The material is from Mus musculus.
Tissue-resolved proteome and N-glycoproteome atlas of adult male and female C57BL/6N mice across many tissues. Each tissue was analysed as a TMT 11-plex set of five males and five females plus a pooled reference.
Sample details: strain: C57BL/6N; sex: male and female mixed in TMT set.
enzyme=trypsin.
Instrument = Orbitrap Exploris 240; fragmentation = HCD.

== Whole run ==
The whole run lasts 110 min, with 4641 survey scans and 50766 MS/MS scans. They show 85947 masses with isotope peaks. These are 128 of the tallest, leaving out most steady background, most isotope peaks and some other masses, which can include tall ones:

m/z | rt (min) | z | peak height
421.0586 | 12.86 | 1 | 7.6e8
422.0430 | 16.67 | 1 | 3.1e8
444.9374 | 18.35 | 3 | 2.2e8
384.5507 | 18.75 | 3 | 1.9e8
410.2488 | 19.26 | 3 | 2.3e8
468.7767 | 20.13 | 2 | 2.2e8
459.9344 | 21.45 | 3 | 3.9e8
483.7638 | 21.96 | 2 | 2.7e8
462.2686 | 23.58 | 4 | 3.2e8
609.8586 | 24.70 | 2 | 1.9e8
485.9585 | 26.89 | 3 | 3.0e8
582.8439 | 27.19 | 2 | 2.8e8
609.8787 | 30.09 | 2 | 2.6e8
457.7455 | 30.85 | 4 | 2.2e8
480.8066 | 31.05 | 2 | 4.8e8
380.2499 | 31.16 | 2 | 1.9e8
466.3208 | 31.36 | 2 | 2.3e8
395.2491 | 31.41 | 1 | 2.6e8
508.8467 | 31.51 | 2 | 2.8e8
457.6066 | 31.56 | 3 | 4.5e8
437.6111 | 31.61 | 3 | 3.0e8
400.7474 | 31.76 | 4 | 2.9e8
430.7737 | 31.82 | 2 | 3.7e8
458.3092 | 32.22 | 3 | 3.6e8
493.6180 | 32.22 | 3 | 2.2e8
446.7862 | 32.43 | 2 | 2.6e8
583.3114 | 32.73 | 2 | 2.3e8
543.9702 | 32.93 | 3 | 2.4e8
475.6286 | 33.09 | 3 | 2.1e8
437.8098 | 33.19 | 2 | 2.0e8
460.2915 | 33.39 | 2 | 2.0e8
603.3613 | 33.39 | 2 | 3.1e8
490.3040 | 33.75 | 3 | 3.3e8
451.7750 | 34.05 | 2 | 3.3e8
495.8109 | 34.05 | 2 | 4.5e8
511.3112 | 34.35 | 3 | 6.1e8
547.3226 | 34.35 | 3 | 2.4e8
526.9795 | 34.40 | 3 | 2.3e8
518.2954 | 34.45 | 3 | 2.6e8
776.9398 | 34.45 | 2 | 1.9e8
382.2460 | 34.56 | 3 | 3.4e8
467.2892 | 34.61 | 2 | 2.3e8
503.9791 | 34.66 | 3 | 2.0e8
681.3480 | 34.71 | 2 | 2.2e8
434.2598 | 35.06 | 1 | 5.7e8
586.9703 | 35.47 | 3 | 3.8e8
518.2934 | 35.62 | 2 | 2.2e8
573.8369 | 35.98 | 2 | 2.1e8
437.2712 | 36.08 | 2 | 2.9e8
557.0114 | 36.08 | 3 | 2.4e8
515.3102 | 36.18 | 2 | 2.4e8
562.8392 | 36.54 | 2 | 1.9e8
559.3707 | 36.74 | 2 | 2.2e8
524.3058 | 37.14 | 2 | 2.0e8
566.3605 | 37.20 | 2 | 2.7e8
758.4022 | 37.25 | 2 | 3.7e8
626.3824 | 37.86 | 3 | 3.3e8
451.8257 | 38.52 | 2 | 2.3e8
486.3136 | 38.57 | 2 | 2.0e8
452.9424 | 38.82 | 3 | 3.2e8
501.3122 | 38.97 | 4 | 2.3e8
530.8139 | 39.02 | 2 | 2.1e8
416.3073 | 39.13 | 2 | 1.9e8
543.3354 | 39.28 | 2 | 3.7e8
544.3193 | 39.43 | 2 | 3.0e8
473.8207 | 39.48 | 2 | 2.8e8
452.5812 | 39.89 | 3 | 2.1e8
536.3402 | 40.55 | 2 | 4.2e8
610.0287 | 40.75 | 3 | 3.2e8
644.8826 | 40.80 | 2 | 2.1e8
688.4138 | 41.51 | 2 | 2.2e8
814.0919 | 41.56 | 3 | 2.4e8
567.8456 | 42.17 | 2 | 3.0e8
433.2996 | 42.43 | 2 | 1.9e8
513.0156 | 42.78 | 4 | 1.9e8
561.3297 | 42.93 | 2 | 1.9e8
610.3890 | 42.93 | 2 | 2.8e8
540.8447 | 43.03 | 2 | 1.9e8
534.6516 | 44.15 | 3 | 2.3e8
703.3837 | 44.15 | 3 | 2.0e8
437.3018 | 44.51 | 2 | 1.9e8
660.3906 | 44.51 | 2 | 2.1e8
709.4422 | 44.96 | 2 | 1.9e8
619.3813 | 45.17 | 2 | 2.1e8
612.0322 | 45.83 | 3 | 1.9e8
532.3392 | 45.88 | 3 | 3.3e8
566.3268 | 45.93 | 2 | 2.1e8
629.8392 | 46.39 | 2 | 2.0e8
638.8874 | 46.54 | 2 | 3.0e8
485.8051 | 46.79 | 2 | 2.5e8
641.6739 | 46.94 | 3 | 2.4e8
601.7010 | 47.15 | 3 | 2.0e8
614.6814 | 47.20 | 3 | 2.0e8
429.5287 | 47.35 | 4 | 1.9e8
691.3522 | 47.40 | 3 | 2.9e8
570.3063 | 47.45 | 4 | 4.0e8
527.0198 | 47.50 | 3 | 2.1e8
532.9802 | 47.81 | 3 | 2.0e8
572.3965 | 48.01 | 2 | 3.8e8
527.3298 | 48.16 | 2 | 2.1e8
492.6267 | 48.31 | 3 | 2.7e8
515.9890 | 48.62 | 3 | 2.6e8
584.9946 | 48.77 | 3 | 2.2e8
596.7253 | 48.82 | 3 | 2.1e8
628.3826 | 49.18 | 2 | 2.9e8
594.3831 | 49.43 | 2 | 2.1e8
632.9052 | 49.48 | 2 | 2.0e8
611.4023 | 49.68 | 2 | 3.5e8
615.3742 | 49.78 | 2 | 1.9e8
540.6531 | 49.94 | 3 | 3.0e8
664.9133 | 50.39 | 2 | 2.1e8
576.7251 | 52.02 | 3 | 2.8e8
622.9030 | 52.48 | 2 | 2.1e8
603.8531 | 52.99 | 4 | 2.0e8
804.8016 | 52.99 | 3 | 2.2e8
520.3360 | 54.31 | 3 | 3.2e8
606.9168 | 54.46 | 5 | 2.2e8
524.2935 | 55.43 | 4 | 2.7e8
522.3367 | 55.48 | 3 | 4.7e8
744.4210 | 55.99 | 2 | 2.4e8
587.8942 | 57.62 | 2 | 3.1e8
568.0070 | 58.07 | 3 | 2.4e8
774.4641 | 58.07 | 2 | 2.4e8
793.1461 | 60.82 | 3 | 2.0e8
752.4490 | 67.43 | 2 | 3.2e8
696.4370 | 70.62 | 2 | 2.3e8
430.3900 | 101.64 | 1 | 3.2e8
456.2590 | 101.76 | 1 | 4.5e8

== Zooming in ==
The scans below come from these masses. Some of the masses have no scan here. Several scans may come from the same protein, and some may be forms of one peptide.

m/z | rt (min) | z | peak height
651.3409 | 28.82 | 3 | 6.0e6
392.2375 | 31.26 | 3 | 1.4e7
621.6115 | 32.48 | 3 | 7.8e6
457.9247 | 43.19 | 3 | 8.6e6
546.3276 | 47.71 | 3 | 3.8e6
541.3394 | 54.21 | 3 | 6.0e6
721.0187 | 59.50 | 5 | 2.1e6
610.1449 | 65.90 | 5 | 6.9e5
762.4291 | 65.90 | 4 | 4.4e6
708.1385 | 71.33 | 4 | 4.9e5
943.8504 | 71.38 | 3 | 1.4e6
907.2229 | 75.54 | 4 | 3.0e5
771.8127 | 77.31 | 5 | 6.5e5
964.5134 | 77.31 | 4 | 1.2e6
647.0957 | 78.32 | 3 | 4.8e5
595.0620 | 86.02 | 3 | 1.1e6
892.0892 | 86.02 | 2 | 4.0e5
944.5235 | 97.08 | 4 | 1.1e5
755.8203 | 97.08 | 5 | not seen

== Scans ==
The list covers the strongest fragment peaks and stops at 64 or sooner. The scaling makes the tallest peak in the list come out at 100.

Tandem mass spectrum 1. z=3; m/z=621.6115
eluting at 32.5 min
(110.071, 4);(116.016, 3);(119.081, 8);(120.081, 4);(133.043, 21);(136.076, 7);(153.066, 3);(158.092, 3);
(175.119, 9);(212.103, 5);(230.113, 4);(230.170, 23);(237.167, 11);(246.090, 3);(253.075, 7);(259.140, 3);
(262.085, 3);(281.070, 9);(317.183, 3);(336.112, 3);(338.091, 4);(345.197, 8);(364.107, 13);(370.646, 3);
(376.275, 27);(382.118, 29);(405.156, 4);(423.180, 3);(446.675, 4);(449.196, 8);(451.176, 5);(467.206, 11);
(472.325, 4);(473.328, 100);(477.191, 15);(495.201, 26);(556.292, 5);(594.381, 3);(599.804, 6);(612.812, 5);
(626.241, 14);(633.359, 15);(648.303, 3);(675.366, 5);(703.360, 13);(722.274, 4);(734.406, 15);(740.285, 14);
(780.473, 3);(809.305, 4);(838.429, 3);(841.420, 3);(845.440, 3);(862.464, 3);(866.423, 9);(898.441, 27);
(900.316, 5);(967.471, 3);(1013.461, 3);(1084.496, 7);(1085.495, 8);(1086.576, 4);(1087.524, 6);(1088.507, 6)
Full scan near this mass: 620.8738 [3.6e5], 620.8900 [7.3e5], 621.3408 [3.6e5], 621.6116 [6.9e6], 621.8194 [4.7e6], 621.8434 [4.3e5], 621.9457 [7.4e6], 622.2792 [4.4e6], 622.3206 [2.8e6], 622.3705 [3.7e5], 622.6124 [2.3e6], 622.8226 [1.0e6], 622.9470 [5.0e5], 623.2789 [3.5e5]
Peak labels: no ion series assigned
Suggested sequence: no peptide assigned
Some peaks fit a peptide that may have been co-isolated: (tmt)-DGPGFYTTR, charge 2, m/z 621.82; its peaks: y1 at 175.119, b4 at 556.292, b5 at 703.360, y7 at 841.420, b6 at 866.423, y8 at 898.441, b7 at 967.471

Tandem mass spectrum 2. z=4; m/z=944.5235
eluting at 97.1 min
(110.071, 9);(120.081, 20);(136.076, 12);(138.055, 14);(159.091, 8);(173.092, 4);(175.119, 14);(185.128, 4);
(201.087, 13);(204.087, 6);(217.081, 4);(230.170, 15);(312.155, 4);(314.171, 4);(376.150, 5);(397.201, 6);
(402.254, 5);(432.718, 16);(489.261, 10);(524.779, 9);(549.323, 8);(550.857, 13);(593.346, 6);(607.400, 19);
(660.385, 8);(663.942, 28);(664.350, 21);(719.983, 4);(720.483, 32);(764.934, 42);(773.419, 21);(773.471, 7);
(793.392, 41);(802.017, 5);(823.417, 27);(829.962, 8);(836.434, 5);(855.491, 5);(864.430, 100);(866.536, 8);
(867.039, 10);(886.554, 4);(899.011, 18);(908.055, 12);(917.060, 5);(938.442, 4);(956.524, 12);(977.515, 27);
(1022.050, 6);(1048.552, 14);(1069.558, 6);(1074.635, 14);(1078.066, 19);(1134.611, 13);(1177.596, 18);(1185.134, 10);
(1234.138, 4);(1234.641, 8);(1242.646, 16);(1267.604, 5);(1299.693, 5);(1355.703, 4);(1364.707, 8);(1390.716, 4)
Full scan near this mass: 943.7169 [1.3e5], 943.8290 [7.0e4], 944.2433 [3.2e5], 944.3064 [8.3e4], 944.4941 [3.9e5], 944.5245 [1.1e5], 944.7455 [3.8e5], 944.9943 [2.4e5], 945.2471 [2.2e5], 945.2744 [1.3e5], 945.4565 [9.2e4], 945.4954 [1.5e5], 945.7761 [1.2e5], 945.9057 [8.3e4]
Peak labels: b9^2+ at 720.483, b8^2+ at 663.942, y7 at 823.417, immonium F at 120.081, b7^2+ at 607.400, intact tag at 230.170, y1 at 175.119, b6^2+ at 550.857, immonium Y at 136.076, b12-H2O^2+ at 908.055, b11^2+ isotope at 867.039, immonium H at 110.071, b11^2+ at 866.536, b12^2+ at 917.060, y11 at 1267.604, b10^2+ at 802.017, y8 at 938.442
Suggested sequence: (tmt)-SVK(tmt)DLVILLYETALLSSGFSLEDPQTHANR, good
Protein: Heat shock protein HSP 90-alpha (Hsp90aa1, P07901)

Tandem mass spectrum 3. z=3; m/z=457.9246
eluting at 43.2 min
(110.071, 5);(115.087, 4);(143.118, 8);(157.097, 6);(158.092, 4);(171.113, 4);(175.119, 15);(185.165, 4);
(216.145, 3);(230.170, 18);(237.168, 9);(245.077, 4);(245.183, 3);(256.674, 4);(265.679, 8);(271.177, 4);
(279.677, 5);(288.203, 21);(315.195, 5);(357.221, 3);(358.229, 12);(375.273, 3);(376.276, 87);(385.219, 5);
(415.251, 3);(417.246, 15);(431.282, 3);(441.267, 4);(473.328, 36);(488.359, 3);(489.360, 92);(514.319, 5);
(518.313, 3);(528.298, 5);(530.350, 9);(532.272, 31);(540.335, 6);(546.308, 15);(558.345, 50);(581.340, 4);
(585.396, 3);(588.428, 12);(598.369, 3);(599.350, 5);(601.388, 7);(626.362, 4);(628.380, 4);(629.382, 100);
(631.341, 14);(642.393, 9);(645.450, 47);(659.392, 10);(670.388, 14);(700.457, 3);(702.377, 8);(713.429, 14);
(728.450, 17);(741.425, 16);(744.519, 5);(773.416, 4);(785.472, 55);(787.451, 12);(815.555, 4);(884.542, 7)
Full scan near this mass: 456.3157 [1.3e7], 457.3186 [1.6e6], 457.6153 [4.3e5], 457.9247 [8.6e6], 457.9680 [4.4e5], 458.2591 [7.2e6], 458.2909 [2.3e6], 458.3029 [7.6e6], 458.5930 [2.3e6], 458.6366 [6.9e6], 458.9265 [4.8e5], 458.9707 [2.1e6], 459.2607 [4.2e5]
Peak labels: no ion series assigned
Suggested sequence: no reliable match

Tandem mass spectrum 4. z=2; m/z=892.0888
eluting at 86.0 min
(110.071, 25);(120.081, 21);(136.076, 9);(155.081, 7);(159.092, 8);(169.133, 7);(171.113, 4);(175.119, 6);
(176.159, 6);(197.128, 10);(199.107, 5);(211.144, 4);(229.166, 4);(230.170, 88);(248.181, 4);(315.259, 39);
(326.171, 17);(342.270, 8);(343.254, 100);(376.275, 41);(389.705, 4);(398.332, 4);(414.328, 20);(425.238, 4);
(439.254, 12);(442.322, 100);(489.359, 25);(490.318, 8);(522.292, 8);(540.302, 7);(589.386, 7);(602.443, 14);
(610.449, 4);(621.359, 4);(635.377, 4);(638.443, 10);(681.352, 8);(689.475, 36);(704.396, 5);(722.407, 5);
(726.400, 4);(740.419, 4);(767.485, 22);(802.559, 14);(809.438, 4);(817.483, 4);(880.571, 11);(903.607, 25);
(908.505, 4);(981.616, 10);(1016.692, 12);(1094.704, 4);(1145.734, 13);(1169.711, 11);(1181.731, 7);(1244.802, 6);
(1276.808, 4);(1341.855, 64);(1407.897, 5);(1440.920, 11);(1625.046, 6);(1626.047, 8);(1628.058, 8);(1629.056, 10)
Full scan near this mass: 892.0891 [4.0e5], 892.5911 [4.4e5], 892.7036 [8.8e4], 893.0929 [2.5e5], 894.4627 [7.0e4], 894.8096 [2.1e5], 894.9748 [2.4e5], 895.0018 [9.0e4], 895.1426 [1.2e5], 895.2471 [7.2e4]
Peak labels: b1 at 343.254, b2 at 442.322, intact tag at 230.170, y10 at 1341.855, y1 at 376.275, a1 at 315.259, y4 at 689.475, y2 at 489.359, y6 at 903.607, b5 at 767.485, a2 at 414.328, int PVE at 326.171, y5 at 802.559, y3 at 602.443, y8 at 1145.734, y7 at 1016.692, int PVEI at 439.254, y11 at 1440.920, b6 at 880.571, int VP at 197.128, b4 at 638.443, b7 at 981.616, b9 at 1181.731, int VP-CO at 169.133, int PVEIT at 540.302, y9 at 1244.802, b11 at 1407.897, a4 at 610.449, b8 at 1094.704, int VPVE at 425.238, b10-H2O at 1276.808
Suggested sequence: (tmt)-IVPVEITISLLK(tmt), firm
Protein: UMP-CMP kinase (Cmpk1, Q9DBP5)

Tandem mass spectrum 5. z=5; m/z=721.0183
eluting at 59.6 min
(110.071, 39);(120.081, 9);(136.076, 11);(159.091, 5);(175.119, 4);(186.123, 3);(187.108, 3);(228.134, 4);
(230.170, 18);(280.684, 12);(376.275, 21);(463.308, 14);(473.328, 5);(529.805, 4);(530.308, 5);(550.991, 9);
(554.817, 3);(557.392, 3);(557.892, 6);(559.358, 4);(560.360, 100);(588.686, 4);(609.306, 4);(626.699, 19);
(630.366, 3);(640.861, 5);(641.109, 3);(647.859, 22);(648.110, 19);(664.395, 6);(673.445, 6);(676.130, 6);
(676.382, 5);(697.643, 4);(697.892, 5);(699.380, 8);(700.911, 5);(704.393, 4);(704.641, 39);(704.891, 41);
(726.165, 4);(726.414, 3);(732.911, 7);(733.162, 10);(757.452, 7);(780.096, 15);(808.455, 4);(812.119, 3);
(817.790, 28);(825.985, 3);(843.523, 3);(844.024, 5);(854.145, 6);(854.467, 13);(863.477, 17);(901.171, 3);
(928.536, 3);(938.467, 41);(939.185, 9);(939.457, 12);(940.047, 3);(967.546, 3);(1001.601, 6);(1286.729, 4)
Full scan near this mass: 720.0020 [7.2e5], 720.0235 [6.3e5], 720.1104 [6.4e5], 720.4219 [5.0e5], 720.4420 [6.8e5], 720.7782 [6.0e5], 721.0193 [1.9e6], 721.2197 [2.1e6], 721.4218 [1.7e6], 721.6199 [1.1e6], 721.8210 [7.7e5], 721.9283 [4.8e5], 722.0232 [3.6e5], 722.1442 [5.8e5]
Peak labels: y3 at 560.360, b6 at 938.467, immonium H at 110.071, b16^3+ at 817.790, y1 at 376.275, intact tag at 230.170, b17^3+ at 863.477, b15^3+ at 780.096, y2 at 463.308, b11^2+ at 854.467, y3^2+ at 280.684, immonium Y at 136.076, b19^3+ at 939.185, y4 at 673.445, b3 at 609.306, int IN at 228.134, b18^3+ at 901.171
Suggested sequence: (tmt)-YESLTDPSK(tmt)LDSGK(tmt)ELHINLIPSK(tmt), firm
Protein: Heat shock protein HSP 90-alpha (Hsp90aa1, P07901)

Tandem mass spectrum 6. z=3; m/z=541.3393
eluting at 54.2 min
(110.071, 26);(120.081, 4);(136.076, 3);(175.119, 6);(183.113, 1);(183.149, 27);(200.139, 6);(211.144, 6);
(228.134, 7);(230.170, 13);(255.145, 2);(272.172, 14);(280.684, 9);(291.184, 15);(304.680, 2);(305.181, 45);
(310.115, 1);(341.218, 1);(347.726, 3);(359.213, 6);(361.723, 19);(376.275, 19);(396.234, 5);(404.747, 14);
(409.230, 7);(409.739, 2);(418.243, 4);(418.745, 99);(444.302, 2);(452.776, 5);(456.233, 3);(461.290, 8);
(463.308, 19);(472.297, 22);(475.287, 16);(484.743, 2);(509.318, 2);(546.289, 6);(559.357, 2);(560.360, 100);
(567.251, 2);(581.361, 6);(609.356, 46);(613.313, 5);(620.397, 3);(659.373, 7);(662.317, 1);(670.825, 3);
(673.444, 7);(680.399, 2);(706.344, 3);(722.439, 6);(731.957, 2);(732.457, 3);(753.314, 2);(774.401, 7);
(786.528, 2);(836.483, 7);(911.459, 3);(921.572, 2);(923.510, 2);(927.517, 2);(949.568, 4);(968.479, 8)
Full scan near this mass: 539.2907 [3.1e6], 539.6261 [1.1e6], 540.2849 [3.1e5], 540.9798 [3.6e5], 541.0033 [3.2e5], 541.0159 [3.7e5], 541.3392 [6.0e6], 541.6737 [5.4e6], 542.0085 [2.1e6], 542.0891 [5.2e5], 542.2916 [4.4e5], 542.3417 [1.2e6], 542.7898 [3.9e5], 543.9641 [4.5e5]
Relative to scan 5, this peptide measures about 1979.06 Da lighter. Recurring here: that scan's y1, y2, y3, y3^2+ and y4.
Peak labels: y3 at 560.360, b5^2+ at 418.745, b3 at 609.356, b3^2+ at 305.181, int IP-CO at 183.149, immonium H at 110.071, b2 at 472.297, b4^2+ at 361.723, y2 at 463.308, y1 at 376.275, b6^2+ at 475.287, y3-NH3^2+ at 272.172, intact tag at 230.170, y3^2+ at 280.684, int IN at 228.134, y4 at 673.444, b5 at 836.483, int IN-CO at 200.139, a3 at 581.361, int IP at 211.144, b4 at 722.439, b1 at 359.213, b6 at 949.568, a2 at 444.302, b5-H2O^2+ at 409.739, a6 at 921.572, y5 at 786.528, int INL at 341.218
Suggested sequence: (tmt)-ELHINLIPSK(tmt), firm
Protein: Heat shock protein HSP 90-alpha (Hsp90aa1, P07901)

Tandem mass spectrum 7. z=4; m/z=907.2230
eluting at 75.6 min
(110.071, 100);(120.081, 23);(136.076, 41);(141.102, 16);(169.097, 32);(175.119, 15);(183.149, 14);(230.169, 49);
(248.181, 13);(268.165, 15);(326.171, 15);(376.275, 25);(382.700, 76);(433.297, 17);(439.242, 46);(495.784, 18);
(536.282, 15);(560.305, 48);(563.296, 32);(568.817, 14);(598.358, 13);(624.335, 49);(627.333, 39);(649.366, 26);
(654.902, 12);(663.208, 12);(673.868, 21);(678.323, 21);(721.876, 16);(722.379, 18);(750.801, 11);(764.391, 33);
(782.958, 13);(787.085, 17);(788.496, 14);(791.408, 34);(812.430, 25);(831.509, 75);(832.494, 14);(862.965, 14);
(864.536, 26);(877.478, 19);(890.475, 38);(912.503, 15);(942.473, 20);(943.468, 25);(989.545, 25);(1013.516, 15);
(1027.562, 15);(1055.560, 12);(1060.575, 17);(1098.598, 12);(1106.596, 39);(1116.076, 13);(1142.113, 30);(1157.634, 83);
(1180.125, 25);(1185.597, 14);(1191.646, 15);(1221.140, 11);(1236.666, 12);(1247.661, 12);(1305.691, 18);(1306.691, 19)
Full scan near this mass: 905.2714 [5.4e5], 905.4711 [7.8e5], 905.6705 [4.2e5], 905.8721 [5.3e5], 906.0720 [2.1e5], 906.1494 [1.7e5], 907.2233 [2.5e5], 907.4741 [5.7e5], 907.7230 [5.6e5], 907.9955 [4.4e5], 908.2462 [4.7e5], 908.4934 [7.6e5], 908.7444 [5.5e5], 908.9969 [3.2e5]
Peak labels: immonium H at 110.071, intact tag at 230.169, immonium Y at 136.076, b6 at 649.366, b7 at 812.430, b8 at 943.468, y1 at 376.275, immonium F at 120.081, y2 at 433.297, b5 at 536.282, y11^2+ at 912.503, int PID at 326.171, y10^2+ at 832.494, b10 at 1185.597, y14^2+ at 1116.076, y9^2+ at 782.958, y6^2+ at 598.358, y7^2+ at 654.902, y16^2+ at 1221.140
Suggested sequence: HGLEVIYMIEPIDEYC(cam)VQQLK(tmt)EFEGK(tmt), firm
Protein: Heat shock protein HSP 90-alpha (Hsp90aa1, P07901)

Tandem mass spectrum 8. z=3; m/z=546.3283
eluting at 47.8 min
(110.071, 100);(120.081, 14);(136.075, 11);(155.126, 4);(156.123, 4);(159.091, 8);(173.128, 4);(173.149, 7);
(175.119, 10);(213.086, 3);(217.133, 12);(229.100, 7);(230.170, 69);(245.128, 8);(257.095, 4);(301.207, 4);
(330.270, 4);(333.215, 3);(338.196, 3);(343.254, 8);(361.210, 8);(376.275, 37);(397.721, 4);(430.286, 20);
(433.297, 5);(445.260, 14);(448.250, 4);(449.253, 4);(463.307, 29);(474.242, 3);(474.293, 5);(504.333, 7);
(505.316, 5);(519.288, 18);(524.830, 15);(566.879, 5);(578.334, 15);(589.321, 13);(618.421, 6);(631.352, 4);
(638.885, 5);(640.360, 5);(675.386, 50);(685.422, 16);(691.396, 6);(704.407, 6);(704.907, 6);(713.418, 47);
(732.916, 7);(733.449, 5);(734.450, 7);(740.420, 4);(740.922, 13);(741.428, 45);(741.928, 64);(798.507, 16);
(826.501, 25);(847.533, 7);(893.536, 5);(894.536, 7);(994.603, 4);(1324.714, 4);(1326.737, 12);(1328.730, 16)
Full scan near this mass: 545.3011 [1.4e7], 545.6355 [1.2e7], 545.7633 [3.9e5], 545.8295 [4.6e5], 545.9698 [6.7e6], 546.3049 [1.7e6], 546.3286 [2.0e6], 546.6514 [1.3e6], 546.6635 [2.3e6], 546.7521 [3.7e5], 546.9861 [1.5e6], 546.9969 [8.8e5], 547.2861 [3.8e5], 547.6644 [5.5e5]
Peak labels: no ion series assigned
Suggested sequence: unassigned

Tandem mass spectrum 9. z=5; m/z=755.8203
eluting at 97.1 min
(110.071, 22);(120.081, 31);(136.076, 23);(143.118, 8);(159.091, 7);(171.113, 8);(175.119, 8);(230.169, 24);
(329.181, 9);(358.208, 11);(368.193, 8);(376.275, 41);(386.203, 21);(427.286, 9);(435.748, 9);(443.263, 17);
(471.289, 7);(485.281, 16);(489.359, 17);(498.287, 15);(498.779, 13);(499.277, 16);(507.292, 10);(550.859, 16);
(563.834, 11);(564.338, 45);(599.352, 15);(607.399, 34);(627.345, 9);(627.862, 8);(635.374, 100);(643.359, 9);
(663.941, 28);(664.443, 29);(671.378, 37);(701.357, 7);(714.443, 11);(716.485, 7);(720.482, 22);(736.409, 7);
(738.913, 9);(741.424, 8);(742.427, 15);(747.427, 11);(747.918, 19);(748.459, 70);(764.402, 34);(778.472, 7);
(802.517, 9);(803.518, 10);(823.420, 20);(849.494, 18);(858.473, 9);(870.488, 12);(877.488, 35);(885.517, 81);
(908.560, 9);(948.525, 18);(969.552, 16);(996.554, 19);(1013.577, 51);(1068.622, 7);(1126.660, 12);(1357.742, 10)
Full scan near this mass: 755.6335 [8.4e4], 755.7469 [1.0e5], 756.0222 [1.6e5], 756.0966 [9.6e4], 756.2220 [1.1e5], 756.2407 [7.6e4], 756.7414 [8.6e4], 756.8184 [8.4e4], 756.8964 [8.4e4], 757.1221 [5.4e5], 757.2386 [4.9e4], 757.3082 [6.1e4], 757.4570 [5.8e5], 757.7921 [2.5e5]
Same neutral mass as scan 2, at another charge and at about the same time. Recurring here: that scan's b6^2+, b7^2+, b8^2+, b9^2+, y1 and y7.
Peak labels: b7^2+ at 607.399, immonium F at 120.081, b8^2+ isotope at 664.443, b8^2+ at 663.941, intact tag at 230.169, immonium Y at 136.076, immonium H at 110.071, b9^2+ at 720.482, y7 at 823.420, b6^2+ at 550.859, y1 at 175.119
Suggested sequence: (tmt)-SVK(tmt)DLVILLYETALLSSGFSLEDPQTHANR, tentative
Protein: Heat shock protein HSP 90-alpha (Hsp90aa1, P07901), if the peptide is right

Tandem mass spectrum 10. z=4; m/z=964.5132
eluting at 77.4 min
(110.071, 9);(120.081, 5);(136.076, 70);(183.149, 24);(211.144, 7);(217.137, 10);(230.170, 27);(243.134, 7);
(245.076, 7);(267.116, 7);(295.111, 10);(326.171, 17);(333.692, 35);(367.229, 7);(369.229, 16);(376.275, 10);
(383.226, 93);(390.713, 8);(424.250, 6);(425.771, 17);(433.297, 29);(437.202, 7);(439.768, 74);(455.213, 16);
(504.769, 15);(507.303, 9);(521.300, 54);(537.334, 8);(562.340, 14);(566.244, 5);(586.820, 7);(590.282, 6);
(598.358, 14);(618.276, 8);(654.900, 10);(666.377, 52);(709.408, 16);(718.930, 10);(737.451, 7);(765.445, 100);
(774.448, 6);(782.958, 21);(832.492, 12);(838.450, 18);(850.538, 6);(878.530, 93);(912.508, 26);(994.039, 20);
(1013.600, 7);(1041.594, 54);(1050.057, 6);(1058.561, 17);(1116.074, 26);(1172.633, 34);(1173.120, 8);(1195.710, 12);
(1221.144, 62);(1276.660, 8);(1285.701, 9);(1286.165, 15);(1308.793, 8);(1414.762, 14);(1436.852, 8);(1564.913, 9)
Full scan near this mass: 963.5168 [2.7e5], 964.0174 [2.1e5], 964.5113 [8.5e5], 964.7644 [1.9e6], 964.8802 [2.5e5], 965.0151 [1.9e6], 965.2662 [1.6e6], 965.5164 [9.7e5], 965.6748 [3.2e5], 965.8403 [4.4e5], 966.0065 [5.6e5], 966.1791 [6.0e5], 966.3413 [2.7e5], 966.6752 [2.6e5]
Compared with scan 7, this peptide measures about 229.16 Da heavier. Recurring here: that scan's y2, y6^2+, y7^2+, y9^2+, y10^2+, y11^2+, y14^2+ and y16^2+. Shifted by that mass: scan 7's b5 to 765.445, b6 to 878.530, b7 to 1041.594, b8 to 1172.633, b10 to 1414.762.
Peak labels: b5 at 765.445, b6 at 878.530, b5^2+ at 383.226, b6^2+ at 439.768, immonium Y at 136.076, y16^2+ at 1221.144, b7^2+ at 521.300, b7 at 1041.594, b4 at 666.377, b4^2+ at 333.692, b8 at 1172.633, y2 at 433.297, intact tag at 230.170, y14^2+ at 1116.074, y11^2+ at 912.508, int PI-CO at 183.149, y9^2+ at 782.958, y12^2+ at 994.039, y5 at 838.450, y13^2+ at 1058.561, int PID at 326.171, y4 at 709.408, int EPID at 455.213, y3 at 562.340, y6^2+ at 598.358, b10 at 1414.762, y10^2+ at 832.492, y6 at 1195.710, y8^2+ at 718.930, y7^2+ at 654.900, int YM at 295.111, y1 at 376.275, immonium H at 110.071, y9 at 1564.913, b3 at 537.334, y17-H2O^2+ at 1276.660, y7 at 1308.793, y8 at 1436.852, int PIDEY at 618.276, a5 at 737.451, a7 at 1013.600, int PI at 211.144, int YM-CO at 267.116, b1 at 367.229, int DE at 245.076, b8^2+ at 586.820, int LE at 243.134, y13-NH3^2+ at 1050.057, a6 at 850.538, b2 at 424.250, y9-NH3^2+ at 774.448, immonium F at 120.081
Suggested sequence: (tmt)-HGLEVIYMIEPIDEYC(cam)VQQLK(tmt)EFEGK(tmt), firm
Protein: Heat shock protein HSP 90-alpha (Hsp90aa1, P07901)

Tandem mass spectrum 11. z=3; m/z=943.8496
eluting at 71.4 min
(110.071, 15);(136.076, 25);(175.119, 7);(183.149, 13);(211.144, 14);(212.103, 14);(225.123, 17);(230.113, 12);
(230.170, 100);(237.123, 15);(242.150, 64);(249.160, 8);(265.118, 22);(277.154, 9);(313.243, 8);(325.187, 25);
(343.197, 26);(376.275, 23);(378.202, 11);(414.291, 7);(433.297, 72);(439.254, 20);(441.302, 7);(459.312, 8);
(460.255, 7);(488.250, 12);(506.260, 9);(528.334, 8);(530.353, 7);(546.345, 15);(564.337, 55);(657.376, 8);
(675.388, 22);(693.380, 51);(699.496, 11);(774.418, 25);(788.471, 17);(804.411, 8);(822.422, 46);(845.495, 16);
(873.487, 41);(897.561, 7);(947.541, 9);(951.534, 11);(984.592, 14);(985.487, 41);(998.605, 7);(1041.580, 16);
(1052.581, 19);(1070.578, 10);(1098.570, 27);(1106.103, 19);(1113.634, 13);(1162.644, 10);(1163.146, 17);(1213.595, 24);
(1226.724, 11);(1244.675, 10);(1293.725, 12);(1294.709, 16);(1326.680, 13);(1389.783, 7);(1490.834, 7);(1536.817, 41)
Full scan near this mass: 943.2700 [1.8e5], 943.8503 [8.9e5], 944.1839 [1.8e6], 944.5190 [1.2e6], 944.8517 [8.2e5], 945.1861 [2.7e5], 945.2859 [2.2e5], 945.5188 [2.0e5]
Peak labels: intact tag at 230.170, y2 at 433.297, b2 at 242.150, y3 at 564.337, y4 at 693.380, y5 at 822.422, y11 at 1536.817, y6 at 985.487, y7 at 1098.570, b3 at 343.197, immonium Y at 136.076, b3-H2O at 325.187, y8 at 1213.595, y1 at 376.275, int TY at 265.118, int ESTK(tmt) at 675.388, int PIID at 439.254, y15^2+ at 1106.103, y16^2+ isotope at 1163.146, b2-NH3 at 225.123, y18^2+ at 1294.709, y14^2+ at 1041.580, int TY-CO at 237.123, int STK(tmt) at 546.345, int PI at 211.144, int QT-H2O at 212.103, int PI-CO at 183.149, y9 at 1326.680, b4-H2O at 488.250, b9 at 1293.725, int QT at 230.113, int TYL at 378.202, y16^2+ at 1162.644, b4 at 506.260, y12^2+ at 947.541, int YL at 277.154, int TK(tmt) at 459.312, int YL-CO at 249.160, int STK(tmt)-H2O at 528.334, y5-H2O at 804.411, int TK(tmt)-H2O at 441.302
Suggested sequence: IQTYLESTK(tmt)PIIDLYEEMGK(tmt), firm
Protein: UMP-CMP kinase (Cmpk1, Q9DBP5)

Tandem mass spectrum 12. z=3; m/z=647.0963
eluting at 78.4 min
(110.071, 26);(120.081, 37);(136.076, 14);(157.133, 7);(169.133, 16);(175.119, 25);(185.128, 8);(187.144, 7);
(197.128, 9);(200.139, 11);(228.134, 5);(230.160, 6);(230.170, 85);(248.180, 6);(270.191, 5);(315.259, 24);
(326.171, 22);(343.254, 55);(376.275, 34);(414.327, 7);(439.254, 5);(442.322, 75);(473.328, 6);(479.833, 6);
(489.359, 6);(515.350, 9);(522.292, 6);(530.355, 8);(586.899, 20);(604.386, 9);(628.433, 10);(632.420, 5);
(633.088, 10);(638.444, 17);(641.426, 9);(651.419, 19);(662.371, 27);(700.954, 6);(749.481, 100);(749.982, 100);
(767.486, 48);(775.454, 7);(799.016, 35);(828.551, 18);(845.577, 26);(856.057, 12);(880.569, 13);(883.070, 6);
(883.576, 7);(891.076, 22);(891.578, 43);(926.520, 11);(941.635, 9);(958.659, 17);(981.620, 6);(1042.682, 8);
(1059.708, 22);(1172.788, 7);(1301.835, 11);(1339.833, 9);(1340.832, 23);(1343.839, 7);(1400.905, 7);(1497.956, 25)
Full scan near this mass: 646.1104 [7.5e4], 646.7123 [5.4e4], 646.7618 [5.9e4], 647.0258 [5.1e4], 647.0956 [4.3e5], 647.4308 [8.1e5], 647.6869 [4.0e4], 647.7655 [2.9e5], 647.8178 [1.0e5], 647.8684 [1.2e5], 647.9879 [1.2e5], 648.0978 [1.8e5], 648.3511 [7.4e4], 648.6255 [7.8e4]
Against scan 4, the neutral mass is about 156.10 Da heavier. The peaks in common include that scan's b1, b2, b4, b5, b6 and b7. Moved by the same mass: that scan's y4 to 845.577 (y5 here), y5 to 958.659 (y6 here), y6 to 1059.708 (y7 here), y7 to 1172.788 (y8 here), y8 to 1301.835 (y9 here).
Peak labels: y11^2+ isotope at 749.982, y11^2+ at 749.481, intact tag at 230.170, b2 at 442.322, b1 at 343.254, b5 at 767.486, y12^2+ at 799.016, y5 at 845.577, y11 at 1497.956, y1 at 175.119, a1 at 315.259, y7 at 1059.708, int PVE at 326.171, y8^2+ at 586.899, y9^2+ at 651.419, y5-NH3 at 828.551, y6 at 958.659, b4 at 638.444, int VP-CO at 169.133, b6 at 880.569, y9 at 1301.835, y3-NH3 at 628.433, y2-NH3 at 515.350, int VP at 197.128, precursor-NH3^3+ at 641.426, y6-NH3 at 941.635, y7^2+ at 530.355, y7-NH3 at 1042.682, y10 at 1400.905, y8 at 1172.788, a2 at 414.327, y6^2+ at 479.833, b7 at 981.620, y10^2+ at 700.954, int PVEI at 439.254
Suggested sequence: (tmt)-IVPVEITISLLK(tmt)R, firm
Protein: UMP-CMP kinase (Cmpk1, Q9DBP5)

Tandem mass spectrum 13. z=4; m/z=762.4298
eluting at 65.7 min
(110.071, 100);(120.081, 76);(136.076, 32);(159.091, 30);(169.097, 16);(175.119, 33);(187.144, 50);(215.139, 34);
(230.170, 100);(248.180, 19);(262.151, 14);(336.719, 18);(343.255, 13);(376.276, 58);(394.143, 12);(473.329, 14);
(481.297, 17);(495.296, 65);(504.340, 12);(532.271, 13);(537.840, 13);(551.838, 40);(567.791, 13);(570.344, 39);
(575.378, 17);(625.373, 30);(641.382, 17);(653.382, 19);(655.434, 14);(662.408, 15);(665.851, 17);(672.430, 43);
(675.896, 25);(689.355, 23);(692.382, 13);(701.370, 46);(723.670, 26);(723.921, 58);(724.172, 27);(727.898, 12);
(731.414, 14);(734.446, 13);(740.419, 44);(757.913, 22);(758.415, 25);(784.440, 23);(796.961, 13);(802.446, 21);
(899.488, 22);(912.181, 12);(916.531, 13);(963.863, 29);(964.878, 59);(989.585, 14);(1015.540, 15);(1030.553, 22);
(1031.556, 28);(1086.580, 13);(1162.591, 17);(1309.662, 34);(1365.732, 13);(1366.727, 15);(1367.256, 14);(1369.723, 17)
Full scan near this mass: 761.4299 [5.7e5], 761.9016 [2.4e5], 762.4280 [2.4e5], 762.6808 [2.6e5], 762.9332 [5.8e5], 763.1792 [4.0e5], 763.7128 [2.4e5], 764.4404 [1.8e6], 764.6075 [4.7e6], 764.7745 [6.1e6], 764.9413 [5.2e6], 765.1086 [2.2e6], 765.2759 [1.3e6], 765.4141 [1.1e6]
Peak labels: intact tag at 230.170, immonium F at 120.081, b4^2+ at 495.296, y1 at 376.276, b8^2+ at 740.419, b5^2+ at 551.838, y5^2+ at 570.344, immonium Y at 136.076, b6^2+ at 625.373, b7^2+ at 675.896, y9^2+ at 784.440, y11^2+ at 899.488, y3 at 653.382, y7-NH3 at 1366.727, b8-H2O^2+ at 731.414, b4 at 989.585, b9^2+ at 796.961, y7-H2O at 1365.732, y7^2+ at 692.382, y8^2+ at 727.898
Suggested sequence: (tmt)-K(tmt)C(cam)LELFTELAEDK(tmt)ENYK(tmt), firm
Protein: Heat shock protein HSP 90-alpha (Hsp90aa1, P07901)

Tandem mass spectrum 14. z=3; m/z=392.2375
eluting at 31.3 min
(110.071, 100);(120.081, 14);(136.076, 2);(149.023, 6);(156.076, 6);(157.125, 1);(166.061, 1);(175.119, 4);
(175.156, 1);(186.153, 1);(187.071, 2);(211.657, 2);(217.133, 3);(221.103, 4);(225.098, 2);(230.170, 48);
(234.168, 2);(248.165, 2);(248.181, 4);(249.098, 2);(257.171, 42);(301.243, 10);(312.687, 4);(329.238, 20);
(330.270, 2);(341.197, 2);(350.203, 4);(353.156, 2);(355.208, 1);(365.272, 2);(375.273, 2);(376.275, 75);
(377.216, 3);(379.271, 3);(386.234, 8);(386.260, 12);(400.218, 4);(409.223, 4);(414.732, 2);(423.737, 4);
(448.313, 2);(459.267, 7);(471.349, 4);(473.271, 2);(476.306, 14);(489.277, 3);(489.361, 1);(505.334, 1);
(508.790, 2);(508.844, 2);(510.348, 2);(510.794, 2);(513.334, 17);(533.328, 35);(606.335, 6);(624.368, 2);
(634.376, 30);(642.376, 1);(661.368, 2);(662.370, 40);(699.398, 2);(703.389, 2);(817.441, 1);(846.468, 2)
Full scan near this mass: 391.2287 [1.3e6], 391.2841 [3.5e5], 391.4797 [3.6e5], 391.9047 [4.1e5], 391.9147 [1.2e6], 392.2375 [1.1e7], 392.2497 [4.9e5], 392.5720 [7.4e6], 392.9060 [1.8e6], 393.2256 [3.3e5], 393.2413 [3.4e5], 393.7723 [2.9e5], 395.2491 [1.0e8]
Peak labels: no ion series assigned
Suggested sequence: unidentified

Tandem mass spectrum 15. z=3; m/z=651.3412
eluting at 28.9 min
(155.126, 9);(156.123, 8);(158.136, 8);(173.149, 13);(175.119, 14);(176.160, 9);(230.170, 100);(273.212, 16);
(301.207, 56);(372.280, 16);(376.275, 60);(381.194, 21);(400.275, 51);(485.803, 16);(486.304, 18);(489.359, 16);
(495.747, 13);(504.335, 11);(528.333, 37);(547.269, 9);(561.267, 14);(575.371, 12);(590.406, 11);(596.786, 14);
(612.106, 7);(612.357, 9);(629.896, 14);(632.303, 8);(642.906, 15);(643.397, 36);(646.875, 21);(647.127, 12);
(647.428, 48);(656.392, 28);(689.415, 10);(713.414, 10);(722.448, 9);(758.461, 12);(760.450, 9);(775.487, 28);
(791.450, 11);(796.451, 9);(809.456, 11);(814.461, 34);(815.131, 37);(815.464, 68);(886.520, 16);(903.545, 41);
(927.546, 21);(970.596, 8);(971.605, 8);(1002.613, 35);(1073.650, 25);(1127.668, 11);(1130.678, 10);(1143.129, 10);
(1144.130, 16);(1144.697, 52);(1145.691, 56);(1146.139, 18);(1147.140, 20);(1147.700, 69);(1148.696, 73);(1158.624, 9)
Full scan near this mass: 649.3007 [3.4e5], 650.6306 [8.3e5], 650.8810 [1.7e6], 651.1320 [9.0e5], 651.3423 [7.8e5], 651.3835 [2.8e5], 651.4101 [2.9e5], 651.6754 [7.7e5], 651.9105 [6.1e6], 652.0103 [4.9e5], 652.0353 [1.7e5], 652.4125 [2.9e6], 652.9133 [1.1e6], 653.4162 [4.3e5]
Peak labels: intact tag at 230.170, y1 at 376.275, y6-NH3 at 814.461, b4^2+ at 381.194, b7^2+ at 561.267, b8^2+ at 596.786, b6^2+ at 495.747, y3 at 575.371, y2 at 504.335, y4 at 689.415, y5 at 760.450, b9^2+ at 632.303
Suggested sequence: (tmt)-REMDQTMAANAQK(tmt), good
Protein: UMP-CMP kinase (Cmpk1, Q9DBP5)
Probably co-isolated: (tmt)-AVQQGTIK(tmt), charge 2, m/z 651.91; its peaks: b2 at 400.275, y2 at 489.359, b3 at 528.333, y3 at 590.406, y4 at 647.428, b4 at 656.392, b5 at 713.414, y5 at 775.487, y6 at 903.545, b7 at 927.546, y7 at 1002.613

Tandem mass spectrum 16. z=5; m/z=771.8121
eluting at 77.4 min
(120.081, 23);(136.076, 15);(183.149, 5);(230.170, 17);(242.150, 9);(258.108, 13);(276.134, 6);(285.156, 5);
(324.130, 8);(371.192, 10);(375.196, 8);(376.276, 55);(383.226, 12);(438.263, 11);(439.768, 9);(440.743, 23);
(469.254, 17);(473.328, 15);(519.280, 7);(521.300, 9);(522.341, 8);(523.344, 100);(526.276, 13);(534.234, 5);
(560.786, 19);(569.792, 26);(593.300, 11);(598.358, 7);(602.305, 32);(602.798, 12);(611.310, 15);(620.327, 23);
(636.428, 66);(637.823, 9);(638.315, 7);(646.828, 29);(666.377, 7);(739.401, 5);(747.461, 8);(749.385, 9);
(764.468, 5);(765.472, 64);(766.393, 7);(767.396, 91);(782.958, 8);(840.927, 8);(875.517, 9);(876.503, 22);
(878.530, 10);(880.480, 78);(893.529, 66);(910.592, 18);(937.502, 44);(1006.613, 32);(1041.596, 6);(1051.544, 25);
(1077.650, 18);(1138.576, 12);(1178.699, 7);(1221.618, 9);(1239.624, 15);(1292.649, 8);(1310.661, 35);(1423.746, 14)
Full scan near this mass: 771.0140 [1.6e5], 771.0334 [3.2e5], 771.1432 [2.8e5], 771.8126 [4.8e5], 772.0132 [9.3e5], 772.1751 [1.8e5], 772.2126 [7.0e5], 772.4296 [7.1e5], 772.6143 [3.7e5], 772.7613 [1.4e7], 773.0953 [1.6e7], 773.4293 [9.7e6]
The same neutral mass as scan 10, in a different charge state and at about the same time. The peaks in common include scan 10's b5^2+, b6, b6^2+, b7, b7^2+, y1, y6^2+ and y9^2+.
Peak labels: y1 at 376.276, immonium F at 120.081, intact tag at 230.170, immonium Y at 136.076, b5^2+ at 383.226, b6 at 878.530, b7^2+ at 521.300, b6^2+ at 439.768, y9^2+ at 782.958, y6^2+ at 598.358, b4 at 666.377, b7 at 1041.596
Suggested sequence: (tmt)-HGLEVIYMIEPIDEYC(cam)VQQLK(tmt)EFEGK(tmt), good
Protein: Heat shock protein HSP 90-alpha (Hsp90aa1, P07901)

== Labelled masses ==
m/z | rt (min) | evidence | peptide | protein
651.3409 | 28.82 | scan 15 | (tmt)-REMDQTMAANAQK(tmt) | Cmpk1
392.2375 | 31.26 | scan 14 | unassigned | -
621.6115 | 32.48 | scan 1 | unassigned | -
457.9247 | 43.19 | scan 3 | unassigned | -
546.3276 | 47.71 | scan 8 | unassigned | -
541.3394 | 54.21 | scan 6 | (tmt)-ELHINLIPSK(tmt) | Hsp90aa1
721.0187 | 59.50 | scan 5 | (tmt)-YESLTDPSK(tmt)LDSGK(tmt)ELHINLIPSK(tmt) | Hsp90aa1
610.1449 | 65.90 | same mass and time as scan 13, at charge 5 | (tmt)-K(tmt)C(cam)LELFTELAEDK(tmt)ENYK(tmt) | Hsp90aa1
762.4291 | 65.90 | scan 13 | (tmt)-K(tmt)C(cam)LELFTELAEDK(tmt)ENYK(tmt) | Hsp90aa1
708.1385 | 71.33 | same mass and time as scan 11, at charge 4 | IQTYLESTK(tmt)PIIDLYEEMGK(tmt) | Cmpk1
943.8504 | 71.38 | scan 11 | IQTYLESTK(tmt)PIIDLYEEMGK(tmt) | Cmpk1
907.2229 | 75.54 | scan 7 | HGLEVIYMIEPIDEYC(cam)VQQLK(tmt)EFEGK(tmt) | Hsp90aa1
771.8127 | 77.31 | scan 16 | (tmt)-HGLEVIYMIEPIDEYC(cam)VQQLK(tmt)EFEGK(tmt) | Hsp90aa1
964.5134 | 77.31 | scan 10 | (tmt)-HGLEVIYMIEPIDEYC(cam)VQQLK(tmt)EFEGK(tmt) | Hsp90aa1
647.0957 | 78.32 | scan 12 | (tmt)-IVPVEITISLLK(tmt)R | Cmpk1
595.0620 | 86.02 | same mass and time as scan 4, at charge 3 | (tmt)-IVPVEITISLLK(tmt) | Cmpk1
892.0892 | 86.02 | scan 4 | (tmt)-IVPVEITISLLK(tmt) | Cmpk1
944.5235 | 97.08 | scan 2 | (tmt)-SVK(tmt)DLVILLYETALLSSGFSLEDPQTHANR | Hsp90aa1
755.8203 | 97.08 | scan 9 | (tmt)-SVK(tmt)DLVILLYETALLSSGFSLEDPQTHANR (uncertain) | Hsp90aa1, if the peptide is right

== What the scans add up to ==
- Scans 2, 5, 6, 7, 10, 13 and 16: 5 peptides of Heat shock protein HSP 90-alpha (Hsp90aa1, P07901). These scans cover residues 61-84, 420-436, 515-540 and 659-688 of its 733 residues. Scan 9 may belong here too.
- Scans 4, 11, 12 and 15: 4 peptides of UMP-CMP kinase (Cmpk1, Q9DBP5). These scans cover residues 62-86 and 152-171 of its 196 residues.